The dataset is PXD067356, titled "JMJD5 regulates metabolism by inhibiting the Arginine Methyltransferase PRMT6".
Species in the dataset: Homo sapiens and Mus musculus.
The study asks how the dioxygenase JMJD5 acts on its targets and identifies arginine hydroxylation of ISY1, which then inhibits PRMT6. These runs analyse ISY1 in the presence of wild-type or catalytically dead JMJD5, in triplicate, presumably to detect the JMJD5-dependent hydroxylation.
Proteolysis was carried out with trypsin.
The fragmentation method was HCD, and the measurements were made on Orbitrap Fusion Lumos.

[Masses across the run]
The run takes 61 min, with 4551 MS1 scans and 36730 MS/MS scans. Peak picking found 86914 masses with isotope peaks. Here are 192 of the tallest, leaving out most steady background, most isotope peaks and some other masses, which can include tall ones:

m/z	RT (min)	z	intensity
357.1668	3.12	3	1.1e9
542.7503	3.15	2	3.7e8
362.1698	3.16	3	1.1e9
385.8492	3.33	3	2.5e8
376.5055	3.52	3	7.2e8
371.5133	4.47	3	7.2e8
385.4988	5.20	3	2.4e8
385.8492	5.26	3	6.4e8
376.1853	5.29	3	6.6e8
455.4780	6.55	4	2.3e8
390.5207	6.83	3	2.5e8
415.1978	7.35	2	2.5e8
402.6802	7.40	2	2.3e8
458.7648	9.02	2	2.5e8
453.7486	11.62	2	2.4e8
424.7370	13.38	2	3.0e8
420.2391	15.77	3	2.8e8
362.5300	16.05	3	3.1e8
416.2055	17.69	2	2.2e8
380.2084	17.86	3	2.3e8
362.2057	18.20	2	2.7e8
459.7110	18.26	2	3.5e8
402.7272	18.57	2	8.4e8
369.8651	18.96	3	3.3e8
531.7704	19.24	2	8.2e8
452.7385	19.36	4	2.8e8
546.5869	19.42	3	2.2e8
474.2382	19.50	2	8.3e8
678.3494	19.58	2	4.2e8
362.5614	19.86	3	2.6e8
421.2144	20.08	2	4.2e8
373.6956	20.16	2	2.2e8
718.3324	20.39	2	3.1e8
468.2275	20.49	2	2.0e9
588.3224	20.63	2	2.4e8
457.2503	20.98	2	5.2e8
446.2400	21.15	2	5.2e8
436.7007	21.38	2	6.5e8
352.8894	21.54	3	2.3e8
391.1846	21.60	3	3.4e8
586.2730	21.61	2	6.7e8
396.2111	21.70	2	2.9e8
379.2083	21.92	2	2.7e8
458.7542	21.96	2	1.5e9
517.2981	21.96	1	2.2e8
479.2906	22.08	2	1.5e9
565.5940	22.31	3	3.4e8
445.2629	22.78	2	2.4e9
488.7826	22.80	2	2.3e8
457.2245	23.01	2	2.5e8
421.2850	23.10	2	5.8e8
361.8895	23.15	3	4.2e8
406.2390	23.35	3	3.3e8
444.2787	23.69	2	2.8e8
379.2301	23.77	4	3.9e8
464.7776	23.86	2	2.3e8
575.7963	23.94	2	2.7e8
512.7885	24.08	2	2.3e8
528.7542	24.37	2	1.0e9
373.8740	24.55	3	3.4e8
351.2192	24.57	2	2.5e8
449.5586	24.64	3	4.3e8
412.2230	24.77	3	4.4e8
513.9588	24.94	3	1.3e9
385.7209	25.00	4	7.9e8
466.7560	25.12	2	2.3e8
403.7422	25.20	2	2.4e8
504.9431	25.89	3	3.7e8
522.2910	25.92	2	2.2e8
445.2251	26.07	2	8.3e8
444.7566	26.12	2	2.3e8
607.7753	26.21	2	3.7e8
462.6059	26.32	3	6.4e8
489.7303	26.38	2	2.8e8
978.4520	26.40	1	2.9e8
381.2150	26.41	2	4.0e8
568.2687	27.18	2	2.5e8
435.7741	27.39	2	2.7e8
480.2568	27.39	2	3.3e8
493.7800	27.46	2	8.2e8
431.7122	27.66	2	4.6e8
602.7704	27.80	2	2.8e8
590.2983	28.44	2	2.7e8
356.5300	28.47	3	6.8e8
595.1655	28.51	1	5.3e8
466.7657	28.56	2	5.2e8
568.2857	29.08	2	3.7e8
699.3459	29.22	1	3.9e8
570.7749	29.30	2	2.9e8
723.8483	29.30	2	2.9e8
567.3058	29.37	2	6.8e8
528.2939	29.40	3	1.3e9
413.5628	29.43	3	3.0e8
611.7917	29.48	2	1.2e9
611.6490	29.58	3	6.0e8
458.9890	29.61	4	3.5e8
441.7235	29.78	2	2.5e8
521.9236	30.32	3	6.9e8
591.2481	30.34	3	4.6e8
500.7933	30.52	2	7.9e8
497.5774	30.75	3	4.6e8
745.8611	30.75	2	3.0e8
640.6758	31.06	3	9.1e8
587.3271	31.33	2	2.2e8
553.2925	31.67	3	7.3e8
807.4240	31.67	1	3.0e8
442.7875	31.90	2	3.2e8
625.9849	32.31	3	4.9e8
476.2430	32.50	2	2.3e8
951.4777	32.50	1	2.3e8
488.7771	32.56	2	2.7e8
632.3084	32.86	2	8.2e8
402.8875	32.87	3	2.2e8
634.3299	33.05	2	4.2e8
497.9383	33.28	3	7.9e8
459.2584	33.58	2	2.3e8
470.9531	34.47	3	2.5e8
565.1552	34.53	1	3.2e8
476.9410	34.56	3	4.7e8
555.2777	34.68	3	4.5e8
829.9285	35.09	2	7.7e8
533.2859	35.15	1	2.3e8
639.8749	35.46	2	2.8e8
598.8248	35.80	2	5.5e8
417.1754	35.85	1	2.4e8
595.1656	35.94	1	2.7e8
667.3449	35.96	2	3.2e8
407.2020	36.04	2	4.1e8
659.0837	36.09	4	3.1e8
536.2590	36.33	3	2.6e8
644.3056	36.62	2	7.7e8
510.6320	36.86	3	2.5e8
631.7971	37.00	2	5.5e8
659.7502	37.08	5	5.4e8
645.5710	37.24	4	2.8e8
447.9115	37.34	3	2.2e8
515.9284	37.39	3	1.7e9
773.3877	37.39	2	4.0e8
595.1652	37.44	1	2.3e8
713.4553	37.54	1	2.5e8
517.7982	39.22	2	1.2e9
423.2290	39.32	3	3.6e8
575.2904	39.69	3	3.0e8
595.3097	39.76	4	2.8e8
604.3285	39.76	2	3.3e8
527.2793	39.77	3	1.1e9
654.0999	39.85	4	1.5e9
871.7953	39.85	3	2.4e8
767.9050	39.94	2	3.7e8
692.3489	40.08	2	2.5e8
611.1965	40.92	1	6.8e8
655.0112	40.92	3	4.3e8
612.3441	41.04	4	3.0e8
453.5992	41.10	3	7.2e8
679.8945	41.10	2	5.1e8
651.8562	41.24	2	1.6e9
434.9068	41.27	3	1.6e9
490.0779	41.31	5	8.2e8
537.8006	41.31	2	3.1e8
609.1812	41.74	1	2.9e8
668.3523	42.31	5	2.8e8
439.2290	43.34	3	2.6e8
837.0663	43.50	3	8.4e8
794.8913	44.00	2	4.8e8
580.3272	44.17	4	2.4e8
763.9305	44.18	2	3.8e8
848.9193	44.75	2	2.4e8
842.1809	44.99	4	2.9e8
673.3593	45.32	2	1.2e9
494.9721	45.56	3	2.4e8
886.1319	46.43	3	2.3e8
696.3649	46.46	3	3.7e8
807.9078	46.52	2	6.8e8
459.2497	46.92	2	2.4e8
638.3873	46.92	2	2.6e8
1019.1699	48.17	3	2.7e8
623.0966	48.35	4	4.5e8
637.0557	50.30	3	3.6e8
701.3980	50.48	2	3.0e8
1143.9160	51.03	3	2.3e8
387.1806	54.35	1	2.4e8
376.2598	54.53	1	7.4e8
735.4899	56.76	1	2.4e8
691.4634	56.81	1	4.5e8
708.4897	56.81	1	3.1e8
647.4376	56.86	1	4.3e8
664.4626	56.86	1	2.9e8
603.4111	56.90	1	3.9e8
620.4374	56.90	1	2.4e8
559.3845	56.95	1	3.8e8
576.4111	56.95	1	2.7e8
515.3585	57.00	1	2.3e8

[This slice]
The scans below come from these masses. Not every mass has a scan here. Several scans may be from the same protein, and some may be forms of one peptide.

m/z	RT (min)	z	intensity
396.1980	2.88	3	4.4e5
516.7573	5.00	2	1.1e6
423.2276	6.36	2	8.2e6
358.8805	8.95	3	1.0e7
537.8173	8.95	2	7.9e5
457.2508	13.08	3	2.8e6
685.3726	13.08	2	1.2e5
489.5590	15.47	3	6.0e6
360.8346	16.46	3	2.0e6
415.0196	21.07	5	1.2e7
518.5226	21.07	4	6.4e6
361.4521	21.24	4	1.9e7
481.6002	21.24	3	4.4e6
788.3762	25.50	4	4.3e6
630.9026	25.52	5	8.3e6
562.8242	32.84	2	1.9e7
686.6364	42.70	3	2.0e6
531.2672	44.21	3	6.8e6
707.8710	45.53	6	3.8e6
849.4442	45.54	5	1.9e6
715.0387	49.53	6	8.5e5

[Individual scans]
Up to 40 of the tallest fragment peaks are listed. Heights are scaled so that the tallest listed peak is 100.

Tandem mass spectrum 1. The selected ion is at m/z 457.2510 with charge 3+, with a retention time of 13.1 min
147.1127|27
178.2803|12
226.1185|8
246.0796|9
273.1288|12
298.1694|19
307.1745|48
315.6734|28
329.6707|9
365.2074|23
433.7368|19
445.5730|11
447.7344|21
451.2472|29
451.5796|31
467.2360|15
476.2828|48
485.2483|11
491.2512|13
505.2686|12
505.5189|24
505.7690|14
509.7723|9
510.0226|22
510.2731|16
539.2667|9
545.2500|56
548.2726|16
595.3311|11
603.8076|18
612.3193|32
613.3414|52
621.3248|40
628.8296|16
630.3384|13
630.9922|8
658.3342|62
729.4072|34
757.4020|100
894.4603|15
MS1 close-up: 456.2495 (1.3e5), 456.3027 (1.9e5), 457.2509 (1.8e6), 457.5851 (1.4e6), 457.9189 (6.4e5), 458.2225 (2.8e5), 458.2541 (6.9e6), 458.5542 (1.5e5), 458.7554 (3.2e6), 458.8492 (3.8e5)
Peptide matches:
1) LC[Carbamidomethyl]RDLVHSNKK (prob. 99%)
Protein: Thyroid hormone receptor-associated protein 3 (THRAP3, Q9Y2W1)
Assigned peaks:
b6 757.4020
b5 658.3342
b4 545.2500
y5 613.3414
y5^2 307.1745
y4 476.2828
a6 729.4072
b10^2 612.3193
p-NH3^3 451.5796
p-H2O^3 451.2472
y1 147.1127
b7^2 447.7344
y5-H2O^2 298.1694
b10-NH3^2 603.8076
b9^2 548.2726
y10^2 628.8296
b7 894.4603
internal-HSNK 467.2360
b8^2 491.2512
a5 630.3384
b4^2 273.1288
y5-H2O 595.3311
b5^2 329.6707
b9-H2O^2 539.2667

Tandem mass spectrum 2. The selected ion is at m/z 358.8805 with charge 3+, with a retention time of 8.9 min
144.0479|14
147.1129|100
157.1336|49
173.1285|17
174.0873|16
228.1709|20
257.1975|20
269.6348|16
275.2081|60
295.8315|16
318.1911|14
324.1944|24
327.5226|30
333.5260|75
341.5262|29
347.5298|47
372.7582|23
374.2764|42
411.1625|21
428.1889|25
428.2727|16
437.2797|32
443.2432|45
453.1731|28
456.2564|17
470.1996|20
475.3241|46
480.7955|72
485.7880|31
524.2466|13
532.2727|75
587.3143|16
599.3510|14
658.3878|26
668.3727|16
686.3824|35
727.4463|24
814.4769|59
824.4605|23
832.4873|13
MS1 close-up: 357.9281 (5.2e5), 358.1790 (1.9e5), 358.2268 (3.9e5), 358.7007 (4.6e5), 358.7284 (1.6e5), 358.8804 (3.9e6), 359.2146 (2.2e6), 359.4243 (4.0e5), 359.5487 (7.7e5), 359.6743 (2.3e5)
Peptide matches:
1) NSERITVKK (prob. 99%)
Protein: Bcl-2-associated transcription factor 1 (BCLAF1, Q9NYF8)
Assigned peaks:
y1 147.1129
y8^2 480.7955
y2 275.2081
y4 475.3241
y3 374.2764
y7^2 437.2797
y6^2 372.7582
b4-NH3 470.1996
y2-H2O 257.1975
a2 174.0873
y7-H2O^2 428.2727

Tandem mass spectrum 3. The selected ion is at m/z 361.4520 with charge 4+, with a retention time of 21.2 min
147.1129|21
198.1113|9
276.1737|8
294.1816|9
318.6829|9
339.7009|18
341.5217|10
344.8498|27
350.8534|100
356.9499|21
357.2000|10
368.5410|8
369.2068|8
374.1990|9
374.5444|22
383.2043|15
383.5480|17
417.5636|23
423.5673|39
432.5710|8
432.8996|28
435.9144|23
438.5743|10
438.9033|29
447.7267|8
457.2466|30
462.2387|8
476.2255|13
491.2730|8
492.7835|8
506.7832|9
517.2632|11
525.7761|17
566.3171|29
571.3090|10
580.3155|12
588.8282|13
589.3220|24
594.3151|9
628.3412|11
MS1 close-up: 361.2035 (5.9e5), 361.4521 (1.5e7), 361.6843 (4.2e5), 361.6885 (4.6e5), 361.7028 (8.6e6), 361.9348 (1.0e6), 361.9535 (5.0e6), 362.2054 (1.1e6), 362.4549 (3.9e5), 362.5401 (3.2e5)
Peptide matches:
1) HTRLAGEERVFK (prob. 99%)
Protein: Bcl-2-associated transcription factor 1 (BCLAF1, Q9NYF8)
Assigned peaks:
b9^3 350.8534
b11^3 432.8996
y11^3 435.9144
p-H2O^4 356.9499
y1 147.1129
y5^2 339.7009
b9^2 525.7761
b7^2 383.2043
b9-NH3^2 517.2632
p-NH3^4 357.2000
b3^2 198.1113
b7-H2O^2 374.1990
b6^2 318.6829
y2 294.1816
b8^2 447.7267
b4-NH3 491.2730

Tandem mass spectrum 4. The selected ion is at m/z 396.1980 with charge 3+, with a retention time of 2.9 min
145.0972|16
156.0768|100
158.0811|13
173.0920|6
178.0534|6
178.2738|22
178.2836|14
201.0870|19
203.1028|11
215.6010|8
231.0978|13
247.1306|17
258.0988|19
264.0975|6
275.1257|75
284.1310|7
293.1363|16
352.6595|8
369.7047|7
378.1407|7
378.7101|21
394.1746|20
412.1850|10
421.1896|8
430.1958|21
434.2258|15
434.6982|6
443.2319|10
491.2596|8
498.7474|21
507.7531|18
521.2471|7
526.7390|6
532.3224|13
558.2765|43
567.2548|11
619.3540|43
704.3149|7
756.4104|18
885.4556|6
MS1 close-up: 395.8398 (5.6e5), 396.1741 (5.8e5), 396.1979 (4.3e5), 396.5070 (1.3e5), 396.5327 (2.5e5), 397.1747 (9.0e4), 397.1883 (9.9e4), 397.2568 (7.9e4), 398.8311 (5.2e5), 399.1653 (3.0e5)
Peptide matches:
1) ATEEHSTRQK (prob. 99%)
Protein: Bcl-2-associated transcription factor 1 (BCLAF1, Q9NYF8)
Assigned peaks:
y5 619.3540
y9^2 558.2765
y8-H2O^2 498.7474
y6^2 378.7101
y6 756.4104
y8^2 507.7531
a2 145.0972
y7-H2O^2 434.2258
y4 532.3224
y7^2 443.2319
y6-H2O^2 369.7047
b2 173.0920
y7 885.4556

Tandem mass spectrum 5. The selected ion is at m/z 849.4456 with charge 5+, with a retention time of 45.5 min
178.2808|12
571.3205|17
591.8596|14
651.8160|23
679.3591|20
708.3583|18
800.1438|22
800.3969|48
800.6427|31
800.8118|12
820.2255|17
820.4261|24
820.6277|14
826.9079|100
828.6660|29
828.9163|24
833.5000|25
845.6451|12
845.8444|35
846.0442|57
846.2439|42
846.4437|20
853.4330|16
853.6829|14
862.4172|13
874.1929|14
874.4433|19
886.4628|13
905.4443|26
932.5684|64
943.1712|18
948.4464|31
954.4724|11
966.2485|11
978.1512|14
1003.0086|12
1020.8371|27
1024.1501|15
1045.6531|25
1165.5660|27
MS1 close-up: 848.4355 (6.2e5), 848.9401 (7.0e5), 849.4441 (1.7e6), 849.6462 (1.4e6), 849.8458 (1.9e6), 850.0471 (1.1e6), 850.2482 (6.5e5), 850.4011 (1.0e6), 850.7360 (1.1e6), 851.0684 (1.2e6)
Peptide matches:
1) EQEFRSIFQHIQSAQSQRSPSELFAQHIVTIVHHVK selected as M+1 (prob. 90%)
Protein: Thyroid hormone receptor-associated protein 3 (THRAP3, Q9Y2W1)
Assigned peaks:
y8 932.5684
p-NH3^5 M+1 846.0442
p-NH3^5 M+2 846.2439
p-NH3^5 845.8444
b26^3 1020.8371
b9 1165.5660
b23^3 905.4443
y7 833.5000
y9 1045.6531
b10^2 651.8160
p-NH3^5 M+3 846.4437
b11^2 708.3583
y25^3 943.1712
y10^2 591.8596
b25^3 978.1512
p-H2O^5 845.6451
b24^3 954.4724

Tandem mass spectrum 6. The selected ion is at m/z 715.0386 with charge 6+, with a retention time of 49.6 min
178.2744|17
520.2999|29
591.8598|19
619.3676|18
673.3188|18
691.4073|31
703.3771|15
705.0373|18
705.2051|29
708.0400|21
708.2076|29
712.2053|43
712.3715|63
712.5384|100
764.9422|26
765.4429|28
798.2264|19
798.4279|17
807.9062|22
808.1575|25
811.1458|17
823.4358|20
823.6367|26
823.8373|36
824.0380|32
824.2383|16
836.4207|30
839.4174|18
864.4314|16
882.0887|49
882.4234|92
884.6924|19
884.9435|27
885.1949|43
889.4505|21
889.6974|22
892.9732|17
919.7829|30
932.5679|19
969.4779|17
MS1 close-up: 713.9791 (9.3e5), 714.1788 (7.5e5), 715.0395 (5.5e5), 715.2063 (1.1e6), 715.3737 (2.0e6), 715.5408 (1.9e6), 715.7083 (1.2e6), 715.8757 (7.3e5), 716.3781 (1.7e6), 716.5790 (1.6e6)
Peptide matches:
1) [Carbamyl]-EQEFRSIFQHIQSAQSQRSPSELFAQHIVTIVHHVK (prob. 30%)
2) anything else (prob. 70%)
Protein: Thyroid hormone receptor-associated protein 3 (THRAP3, Q9Y2W1), if the peptide is right
Assigned peaks:
p-NH3^6 M+2 712.5384
b22^3 M+1 882.4234
p-NH3^6 M+1 712.3715
b22^3 882.0887
p-NH3^6 712.2053
y12^2 691.4073
b23^3 919.7829
y4 520.2999
y13^2 M+1 765.4429
y13^2 764.9422
y8 932.5679
y10^2 591.8598
b10^2 673.3188
y5 619.3676

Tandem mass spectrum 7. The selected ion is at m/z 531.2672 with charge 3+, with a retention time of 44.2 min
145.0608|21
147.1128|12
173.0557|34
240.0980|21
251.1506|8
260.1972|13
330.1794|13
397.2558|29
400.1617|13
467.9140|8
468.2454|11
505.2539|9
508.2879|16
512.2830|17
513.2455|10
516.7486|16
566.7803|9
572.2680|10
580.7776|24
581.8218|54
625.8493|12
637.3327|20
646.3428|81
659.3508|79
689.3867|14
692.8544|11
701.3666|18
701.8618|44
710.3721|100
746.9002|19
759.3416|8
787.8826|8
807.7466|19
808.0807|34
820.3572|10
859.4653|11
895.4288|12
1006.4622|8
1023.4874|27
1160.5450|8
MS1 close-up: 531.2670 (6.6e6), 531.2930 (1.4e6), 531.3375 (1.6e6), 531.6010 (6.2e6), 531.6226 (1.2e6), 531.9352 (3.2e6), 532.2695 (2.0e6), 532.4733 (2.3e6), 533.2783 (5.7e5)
Peptide matches:
1) [Carbamyl]-EQEFRSIFDHIK (prob. 90%)
Protein: Bcl-2-associated transcription factor 1 (BCLAF1, Q9NYF8)
Assigned peaks:
y11^2 710.3721
y10^2 646.3428
y5 659.3508
y9^2 581.8218
y11-NH3^2 701.8618
b1 173.0557
y3 397.2558
a1 145.0608
y10-H2O^2 637.3327
y11-H2O^2 701.3666
y4 512.2830
y8^2 508.2879
y2 260.1972
internal-FDH 400.1617
y5^2 330.1794
y1 147.1128
y7 859.4653
b6 820.3572
internal-IFDH 513.2455
internal-HI 251.1506

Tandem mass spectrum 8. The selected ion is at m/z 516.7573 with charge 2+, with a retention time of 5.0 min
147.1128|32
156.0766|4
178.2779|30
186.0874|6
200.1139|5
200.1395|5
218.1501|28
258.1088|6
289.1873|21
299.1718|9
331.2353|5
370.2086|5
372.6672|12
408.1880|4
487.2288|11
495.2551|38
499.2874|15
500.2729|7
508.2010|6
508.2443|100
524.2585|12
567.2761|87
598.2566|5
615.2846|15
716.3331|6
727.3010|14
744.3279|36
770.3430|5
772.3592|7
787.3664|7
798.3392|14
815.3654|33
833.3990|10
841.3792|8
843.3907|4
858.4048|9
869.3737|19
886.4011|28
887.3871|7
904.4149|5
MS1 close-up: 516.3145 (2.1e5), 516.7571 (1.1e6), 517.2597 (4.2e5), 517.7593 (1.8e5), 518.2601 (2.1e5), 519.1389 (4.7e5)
Peptide matches:
1) [Carbamyl]-RGTEQEAAK (prob. 90%)
Protein: Thyroid hormone receptor-associated protein 3 (THRAP3, Q9Y2W1)
Assigned peaks:
p-NH3^2 508.2443
b6 744.3279
b7 815.3654
y1 147.1128
b8 886.4011
y2 218.1501
y3 289.1873
b8-NH3 869.3737
b5 615.2846
b6-NH3 727.3010
b7-NH3 798.3392
b6^2 372.6672
b4 487.2288
y8 833.3990
a8 858.4048
a7 787.3664
internal-EQ 258.1088
a6 716.3331
y2-H2O 200.1395
b5-NH3 598.2566
b1 200.1139
b7^2 408.1880

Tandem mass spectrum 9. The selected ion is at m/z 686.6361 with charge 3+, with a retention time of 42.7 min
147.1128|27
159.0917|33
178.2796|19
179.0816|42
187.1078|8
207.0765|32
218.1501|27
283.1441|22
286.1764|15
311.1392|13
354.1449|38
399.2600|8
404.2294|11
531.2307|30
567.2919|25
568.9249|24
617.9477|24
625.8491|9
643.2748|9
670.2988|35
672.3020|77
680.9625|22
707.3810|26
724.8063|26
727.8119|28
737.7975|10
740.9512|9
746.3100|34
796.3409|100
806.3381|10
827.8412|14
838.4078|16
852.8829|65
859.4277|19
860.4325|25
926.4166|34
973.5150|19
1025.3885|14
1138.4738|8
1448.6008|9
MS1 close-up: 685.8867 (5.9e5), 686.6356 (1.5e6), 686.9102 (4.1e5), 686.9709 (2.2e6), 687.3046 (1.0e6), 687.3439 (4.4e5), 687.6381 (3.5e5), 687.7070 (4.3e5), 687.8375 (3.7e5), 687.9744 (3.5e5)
Peptide matches:
1) [Carbamyl]-YFLHDDRDDGVDYWAK (prob. 85%)
2) anything else (prob. 15%)
Protein: Bcl-2-associated transcription factor 1 (BCLAF1, Q9NYF8)
Assigned peaks:
y13^2 796.3409
y14^2 852.8829
a1 179.0816
b2 354.1449
y11^2 670.2988
y15^2 926.4166
b12^2 746.3100
imm. W 159.0917
b1 207.0765
y13^3 531.2307
y12^2 727.8119
y2 218.1501
y1 147.1128
y4 567.2919
y15^3 617.9477
y14^3 568.9249
p-NH3^3 680.9625
y7 838.4078
b13^2 827.8412
y3 404.2294
b12-NH3^2 737.7975

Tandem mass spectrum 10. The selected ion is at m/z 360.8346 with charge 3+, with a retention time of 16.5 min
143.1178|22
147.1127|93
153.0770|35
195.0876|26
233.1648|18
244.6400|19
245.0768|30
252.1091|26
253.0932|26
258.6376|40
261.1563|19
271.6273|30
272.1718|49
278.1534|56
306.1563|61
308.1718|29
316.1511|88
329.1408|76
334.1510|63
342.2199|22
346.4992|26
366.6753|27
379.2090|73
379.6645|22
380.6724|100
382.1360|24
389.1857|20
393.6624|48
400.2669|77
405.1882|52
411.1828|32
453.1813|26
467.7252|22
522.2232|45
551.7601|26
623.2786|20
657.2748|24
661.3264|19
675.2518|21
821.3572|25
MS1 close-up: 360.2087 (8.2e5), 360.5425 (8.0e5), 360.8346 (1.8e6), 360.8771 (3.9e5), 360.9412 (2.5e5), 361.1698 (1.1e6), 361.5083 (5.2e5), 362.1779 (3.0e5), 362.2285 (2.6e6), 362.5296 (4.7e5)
Peptide matches: not identified

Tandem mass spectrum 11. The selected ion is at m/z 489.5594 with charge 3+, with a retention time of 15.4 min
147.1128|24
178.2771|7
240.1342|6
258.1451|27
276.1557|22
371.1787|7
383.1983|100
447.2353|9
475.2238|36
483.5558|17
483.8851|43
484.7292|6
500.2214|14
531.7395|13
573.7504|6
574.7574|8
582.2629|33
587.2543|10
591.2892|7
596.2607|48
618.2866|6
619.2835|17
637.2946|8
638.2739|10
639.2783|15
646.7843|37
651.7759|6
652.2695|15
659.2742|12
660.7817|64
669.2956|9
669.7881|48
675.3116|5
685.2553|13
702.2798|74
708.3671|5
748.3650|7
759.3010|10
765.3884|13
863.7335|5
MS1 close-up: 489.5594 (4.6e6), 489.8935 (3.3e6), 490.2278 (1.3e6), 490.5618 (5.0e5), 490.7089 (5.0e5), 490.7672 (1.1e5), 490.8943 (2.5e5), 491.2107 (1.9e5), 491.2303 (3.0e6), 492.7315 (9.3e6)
Peptide matches:
1) [Carbamyl]-GNRESDGFREEK (prob. 90%)
Protein: Bcl-2-associated transcription factor 1 (BCLAF1, Q9NYF8)
Assigned peaks:
y6^2 383.1983
b6 702.2798
b11^2 660.7817
b10^2 596.2607
p-NH3^3 483.8851
y8-H2O^2 475.2238
y2-H2O 258.1451
y1 147.1128
y2 276.1557
p-H2O^3 483.5558
b11-NH3^2 652.2695
b4 500.2214
y6 765.3884
b6-NH3 685.2553
b9^2 531.7395
b5 587.2543
b7 759.3010
y6-NH3 748.3650
b3 371.1787
b11-H2O^2 651.7759
y10-NH3^2 618.2866
y11-NH3^2 675.3116
y5 708.3671

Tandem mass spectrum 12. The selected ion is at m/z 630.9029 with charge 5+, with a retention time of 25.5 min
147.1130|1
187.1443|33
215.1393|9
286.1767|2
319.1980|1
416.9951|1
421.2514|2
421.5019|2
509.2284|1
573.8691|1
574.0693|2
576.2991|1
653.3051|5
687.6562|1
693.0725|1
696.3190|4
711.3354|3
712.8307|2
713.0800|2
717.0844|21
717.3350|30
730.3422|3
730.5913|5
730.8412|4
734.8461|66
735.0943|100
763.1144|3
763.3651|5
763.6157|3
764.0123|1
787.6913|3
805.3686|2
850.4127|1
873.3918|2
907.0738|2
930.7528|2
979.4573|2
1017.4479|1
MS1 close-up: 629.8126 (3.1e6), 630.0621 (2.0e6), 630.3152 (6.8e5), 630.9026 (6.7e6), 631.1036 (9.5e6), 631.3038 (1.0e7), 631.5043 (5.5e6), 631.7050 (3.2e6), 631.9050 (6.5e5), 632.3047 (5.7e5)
Peptide matches:
1) TIAPQNAPRDESRGRSSFYPDGGDQETAK (prob. 90%)
Protein: Bcl-2-associated transcription factor 1 (BCLAF1, Q9NYF8)
Assigned peaks:
a2 187.1443
b2 215.1393
y18^3 653.3051
y19^3 696.3190
y7-H2O 730.3422
y8 805.3686
y26^5 M+1 574.0693
y18^2 979.4573
b3 286.1767
y5 576.2991
y10 1017.4479
y10^2 509.2284
y26^5 573.8691
y3 319.1980
y1 147.1130

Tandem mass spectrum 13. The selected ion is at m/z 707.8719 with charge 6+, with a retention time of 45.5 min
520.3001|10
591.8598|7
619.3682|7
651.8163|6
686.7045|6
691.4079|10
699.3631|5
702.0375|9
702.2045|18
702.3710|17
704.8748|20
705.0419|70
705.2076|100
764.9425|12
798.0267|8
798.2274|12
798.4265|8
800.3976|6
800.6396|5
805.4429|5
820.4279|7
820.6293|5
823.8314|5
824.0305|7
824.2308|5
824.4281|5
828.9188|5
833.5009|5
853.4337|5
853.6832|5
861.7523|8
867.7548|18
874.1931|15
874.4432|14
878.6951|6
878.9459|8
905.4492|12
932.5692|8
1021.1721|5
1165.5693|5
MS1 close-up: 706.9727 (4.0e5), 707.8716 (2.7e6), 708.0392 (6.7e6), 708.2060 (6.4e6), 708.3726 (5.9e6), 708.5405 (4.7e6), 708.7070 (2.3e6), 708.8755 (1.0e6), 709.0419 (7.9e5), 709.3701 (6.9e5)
Peptide matches:
1) EQEFRSIFQHIQSAQSQRSPSELFAQHIVTIVHHVK (prob. 90%)
Protein: Thyroid hormone receptor-associated protein 3 (THRAP3, Q9Y2W1)
Assigned peaks:
p-NH3^6 M+1 705.2076
p-NH3^6 705.0419
p-H2O^6 704.8748
b22^3 867.7548
y13^2 764.9425
b23^3 905.4492
y12^2 691.4079
y4 520.3001
y8 932.5692
y10^2 591.8598
y5 619.3682
b10^2 651.8163
y7 833.5009
b9 1165.5693

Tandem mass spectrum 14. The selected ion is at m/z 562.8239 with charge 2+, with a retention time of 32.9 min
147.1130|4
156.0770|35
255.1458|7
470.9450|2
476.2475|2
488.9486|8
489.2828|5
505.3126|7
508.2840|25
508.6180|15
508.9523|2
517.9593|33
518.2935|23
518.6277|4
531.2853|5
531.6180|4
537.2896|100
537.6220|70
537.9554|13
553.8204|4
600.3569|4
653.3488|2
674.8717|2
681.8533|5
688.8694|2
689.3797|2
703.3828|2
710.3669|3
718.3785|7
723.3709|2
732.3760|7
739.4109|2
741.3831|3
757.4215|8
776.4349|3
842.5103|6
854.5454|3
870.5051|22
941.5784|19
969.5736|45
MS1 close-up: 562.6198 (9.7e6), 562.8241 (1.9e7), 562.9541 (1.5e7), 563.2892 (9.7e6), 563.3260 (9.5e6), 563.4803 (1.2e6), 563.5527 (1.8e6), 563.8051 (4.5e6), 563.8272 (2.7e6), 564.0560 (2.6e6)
Peptide matches:
1) DRLLASTLVH (prob. 70%)
2) anything else (prob. 30%)
Protein: Bcl-2-associated transcription factor 1 (BCLAF1, Q9NYF8), if the peptide is right
Assigned peaks:
b9 969.5736
y1 156.0770
b8 870.5051
a9 941.5784
b7 757.4215
y9^2 505.3126
y2 255.1458
a8 842.5103
p-H2O^2 553.8204
b7-H2O 739.4109

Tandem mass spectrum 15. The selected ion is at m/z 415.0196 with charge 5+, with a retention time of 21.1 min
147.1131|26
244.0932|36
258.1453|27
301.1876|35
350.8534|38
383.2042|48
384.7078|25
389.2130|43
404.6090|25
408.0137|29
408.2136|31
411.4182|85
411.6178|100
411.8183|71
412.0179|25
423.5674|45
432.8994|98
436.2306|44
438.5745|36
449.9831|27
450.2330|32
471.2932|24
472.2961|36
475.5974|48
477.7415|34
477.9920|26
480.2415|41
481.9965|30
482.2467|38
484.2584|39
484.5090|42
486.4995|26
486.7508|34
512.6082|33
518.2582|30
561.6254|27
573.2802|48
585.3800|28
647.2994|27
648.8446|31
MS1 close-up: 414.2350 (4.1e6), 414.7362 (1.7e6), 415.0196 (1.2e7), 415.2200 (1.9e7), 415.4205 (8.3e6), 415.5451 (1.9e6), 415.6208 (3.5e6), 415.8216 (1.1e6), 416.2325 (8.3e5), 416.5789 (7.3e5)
Compared with scan 3, the neutral mass is about 628.28 Da heavier. The peaks in common include scan 3's b7^2, b9^3, b11^3 and y1.
Peptide matches:
1) HTRLAGEERVFKEENQK (prob. 90%)
Protein: Bcl-2-associated transcription factor 1 (BCLAF1, Q9NYF8)
Assigned peaks:
p-NH3^5 411.6178
b11^3 432.8994
p-H2O^5 411.4182
p-NH3^5 M+1 411.8183
b7^2 383.2042
b12^3 475.5974
y10^3 436.2306
y3 389.2130
b9^3 350.8534
internal-EN 244.0932
b11^2 648.8446
y4 518.2582
y5 647.2994
b14^3 561.6254
y2-NH3 258.1453
y1 147.1131
p-NH3^5 M+2 412.0179

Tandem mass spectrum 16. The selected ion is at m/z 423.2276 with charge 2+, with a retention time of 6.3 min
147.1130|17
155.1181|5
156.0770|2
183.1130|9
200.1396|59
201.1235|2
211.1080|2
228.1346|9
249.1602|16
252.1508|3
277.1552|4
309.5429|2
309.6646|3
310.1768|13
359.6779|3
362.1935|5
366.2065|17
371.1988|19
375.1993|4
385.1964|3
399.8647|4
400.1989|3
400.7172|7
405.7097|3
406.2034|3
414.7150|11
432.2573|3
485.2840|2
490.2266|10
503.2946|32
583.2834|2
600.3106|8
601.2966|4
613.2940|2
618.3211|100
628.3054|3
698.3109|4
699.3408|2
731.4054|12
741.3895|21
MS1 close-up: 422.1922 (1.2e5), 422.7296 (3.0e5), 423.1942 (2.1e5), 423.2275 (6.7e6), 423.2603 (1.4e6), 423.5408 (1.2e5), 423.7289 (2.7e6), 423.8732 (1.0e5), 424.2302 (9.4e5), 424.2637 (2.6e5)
Peptide matches:
1) NLDAREK (prob. 98%)
Protein: Bcl-2-associated transcription factor 1 (BCLAF1, Q9NYF8)
Assigned peaks:
y5 618.3211
a2 200.1396
y4 503.2946
y1 147.1130
y6^2 366.2065
y6 731.4054
p-NH3^2 414.7150
b2 228.1346
y5-H2O 600.3106
y5-NH3 601.2966
y5^2 309.6646
y4^2 252.1508
y3 432.2573
y4-H2O 485.2840
b2-NH3 211.1080
b6 699.3408

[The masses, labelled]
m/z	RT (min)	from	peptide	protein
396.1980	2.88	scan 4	ATEEHSTRQK	BCLAF1
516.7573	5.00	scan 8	[Carbamyl]-RGTEQEAAK	THRAP3
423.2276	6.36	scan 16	NLDAREK	BCLAF1
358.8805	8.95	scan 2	NSERITVKK	BCLAF1
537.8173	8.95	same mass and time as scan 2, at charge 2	NSERITVKK	BCLAF1
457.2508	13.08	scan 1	LC[Carbamidomethyl]RDLVHSNKK	THRAP3
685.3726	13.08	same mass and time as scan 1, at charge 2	LC[Carbamidomethyl]RDLVHSNKK	THRAP3
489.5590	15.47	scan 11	[Carbamyl]-GNRESDGFREEK	BCLAF1
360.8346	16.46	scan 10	unknown	-
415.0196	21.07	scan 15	HTRLAGEERVFKEENQK	BCLAF1
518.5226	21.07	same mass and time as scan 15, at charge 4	HTRLAGEERVFKEENQK	BCLAF1
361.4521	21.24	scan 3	HTRLAGEERVFK	BCLAF1
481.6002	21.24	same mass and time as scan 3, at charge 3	HTRLAGEERVFK	BCLAF1
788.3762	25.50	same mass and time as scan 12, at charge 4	TIAPQNAPRDESRGRSSFYPDGGDQETAK	BCLAF1
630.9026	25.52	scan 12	TIAPQNAPRDESRGRSSFYPDGGDQETAK	BCLAF1
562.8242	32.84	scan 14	DRLLASTLVH (uncertain)	BCLAF1, if the peptide is right
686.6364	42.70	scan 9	[Carbamyl]-YFLHDDRDDGVDYWAK	BCLAF1
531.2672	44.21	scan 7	[Carbamyl]-EQEFRSIFDHIK	BCLAF1
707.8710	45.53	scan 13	EQEFRSIFQHIQSAQSQRSPSELFAQHIVTIVHHVK	THRAP3
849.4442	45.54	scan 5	EQEFRSIFQHIQSAQSQRSPSELFAQHIVTIVHHVK selected as M+1	THRAP3
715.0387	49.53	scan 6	[Carbamyl]-EQEFRSIFQHIQSAQSQRSPSELFAQHIVTIVHHVK (only a guess)	THRAP3, if the peptide is right

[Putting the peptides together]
- Scans 1, 5, 8 and 13: 3 peptides of Thyroid hormone receptor-associated protein 3 (THRAP3, Q9Y2W1). These scans cover residues 593-639 and 660-668 of its 955 residues. Scan 6 may belong here too.
- Scans 2, 3, 4, 7, 9, 11, 12, 15 and 16: 9 peptides of Bcl-2-associated transcription factor 1 (BCLAF1, Q9NYF8). These scans cover residues 304-332, 446-457, 484-492, 518-524, 582-593, 638-647, 665-681 and 846-861 of its 920 residues. Scan 14 may belong here too.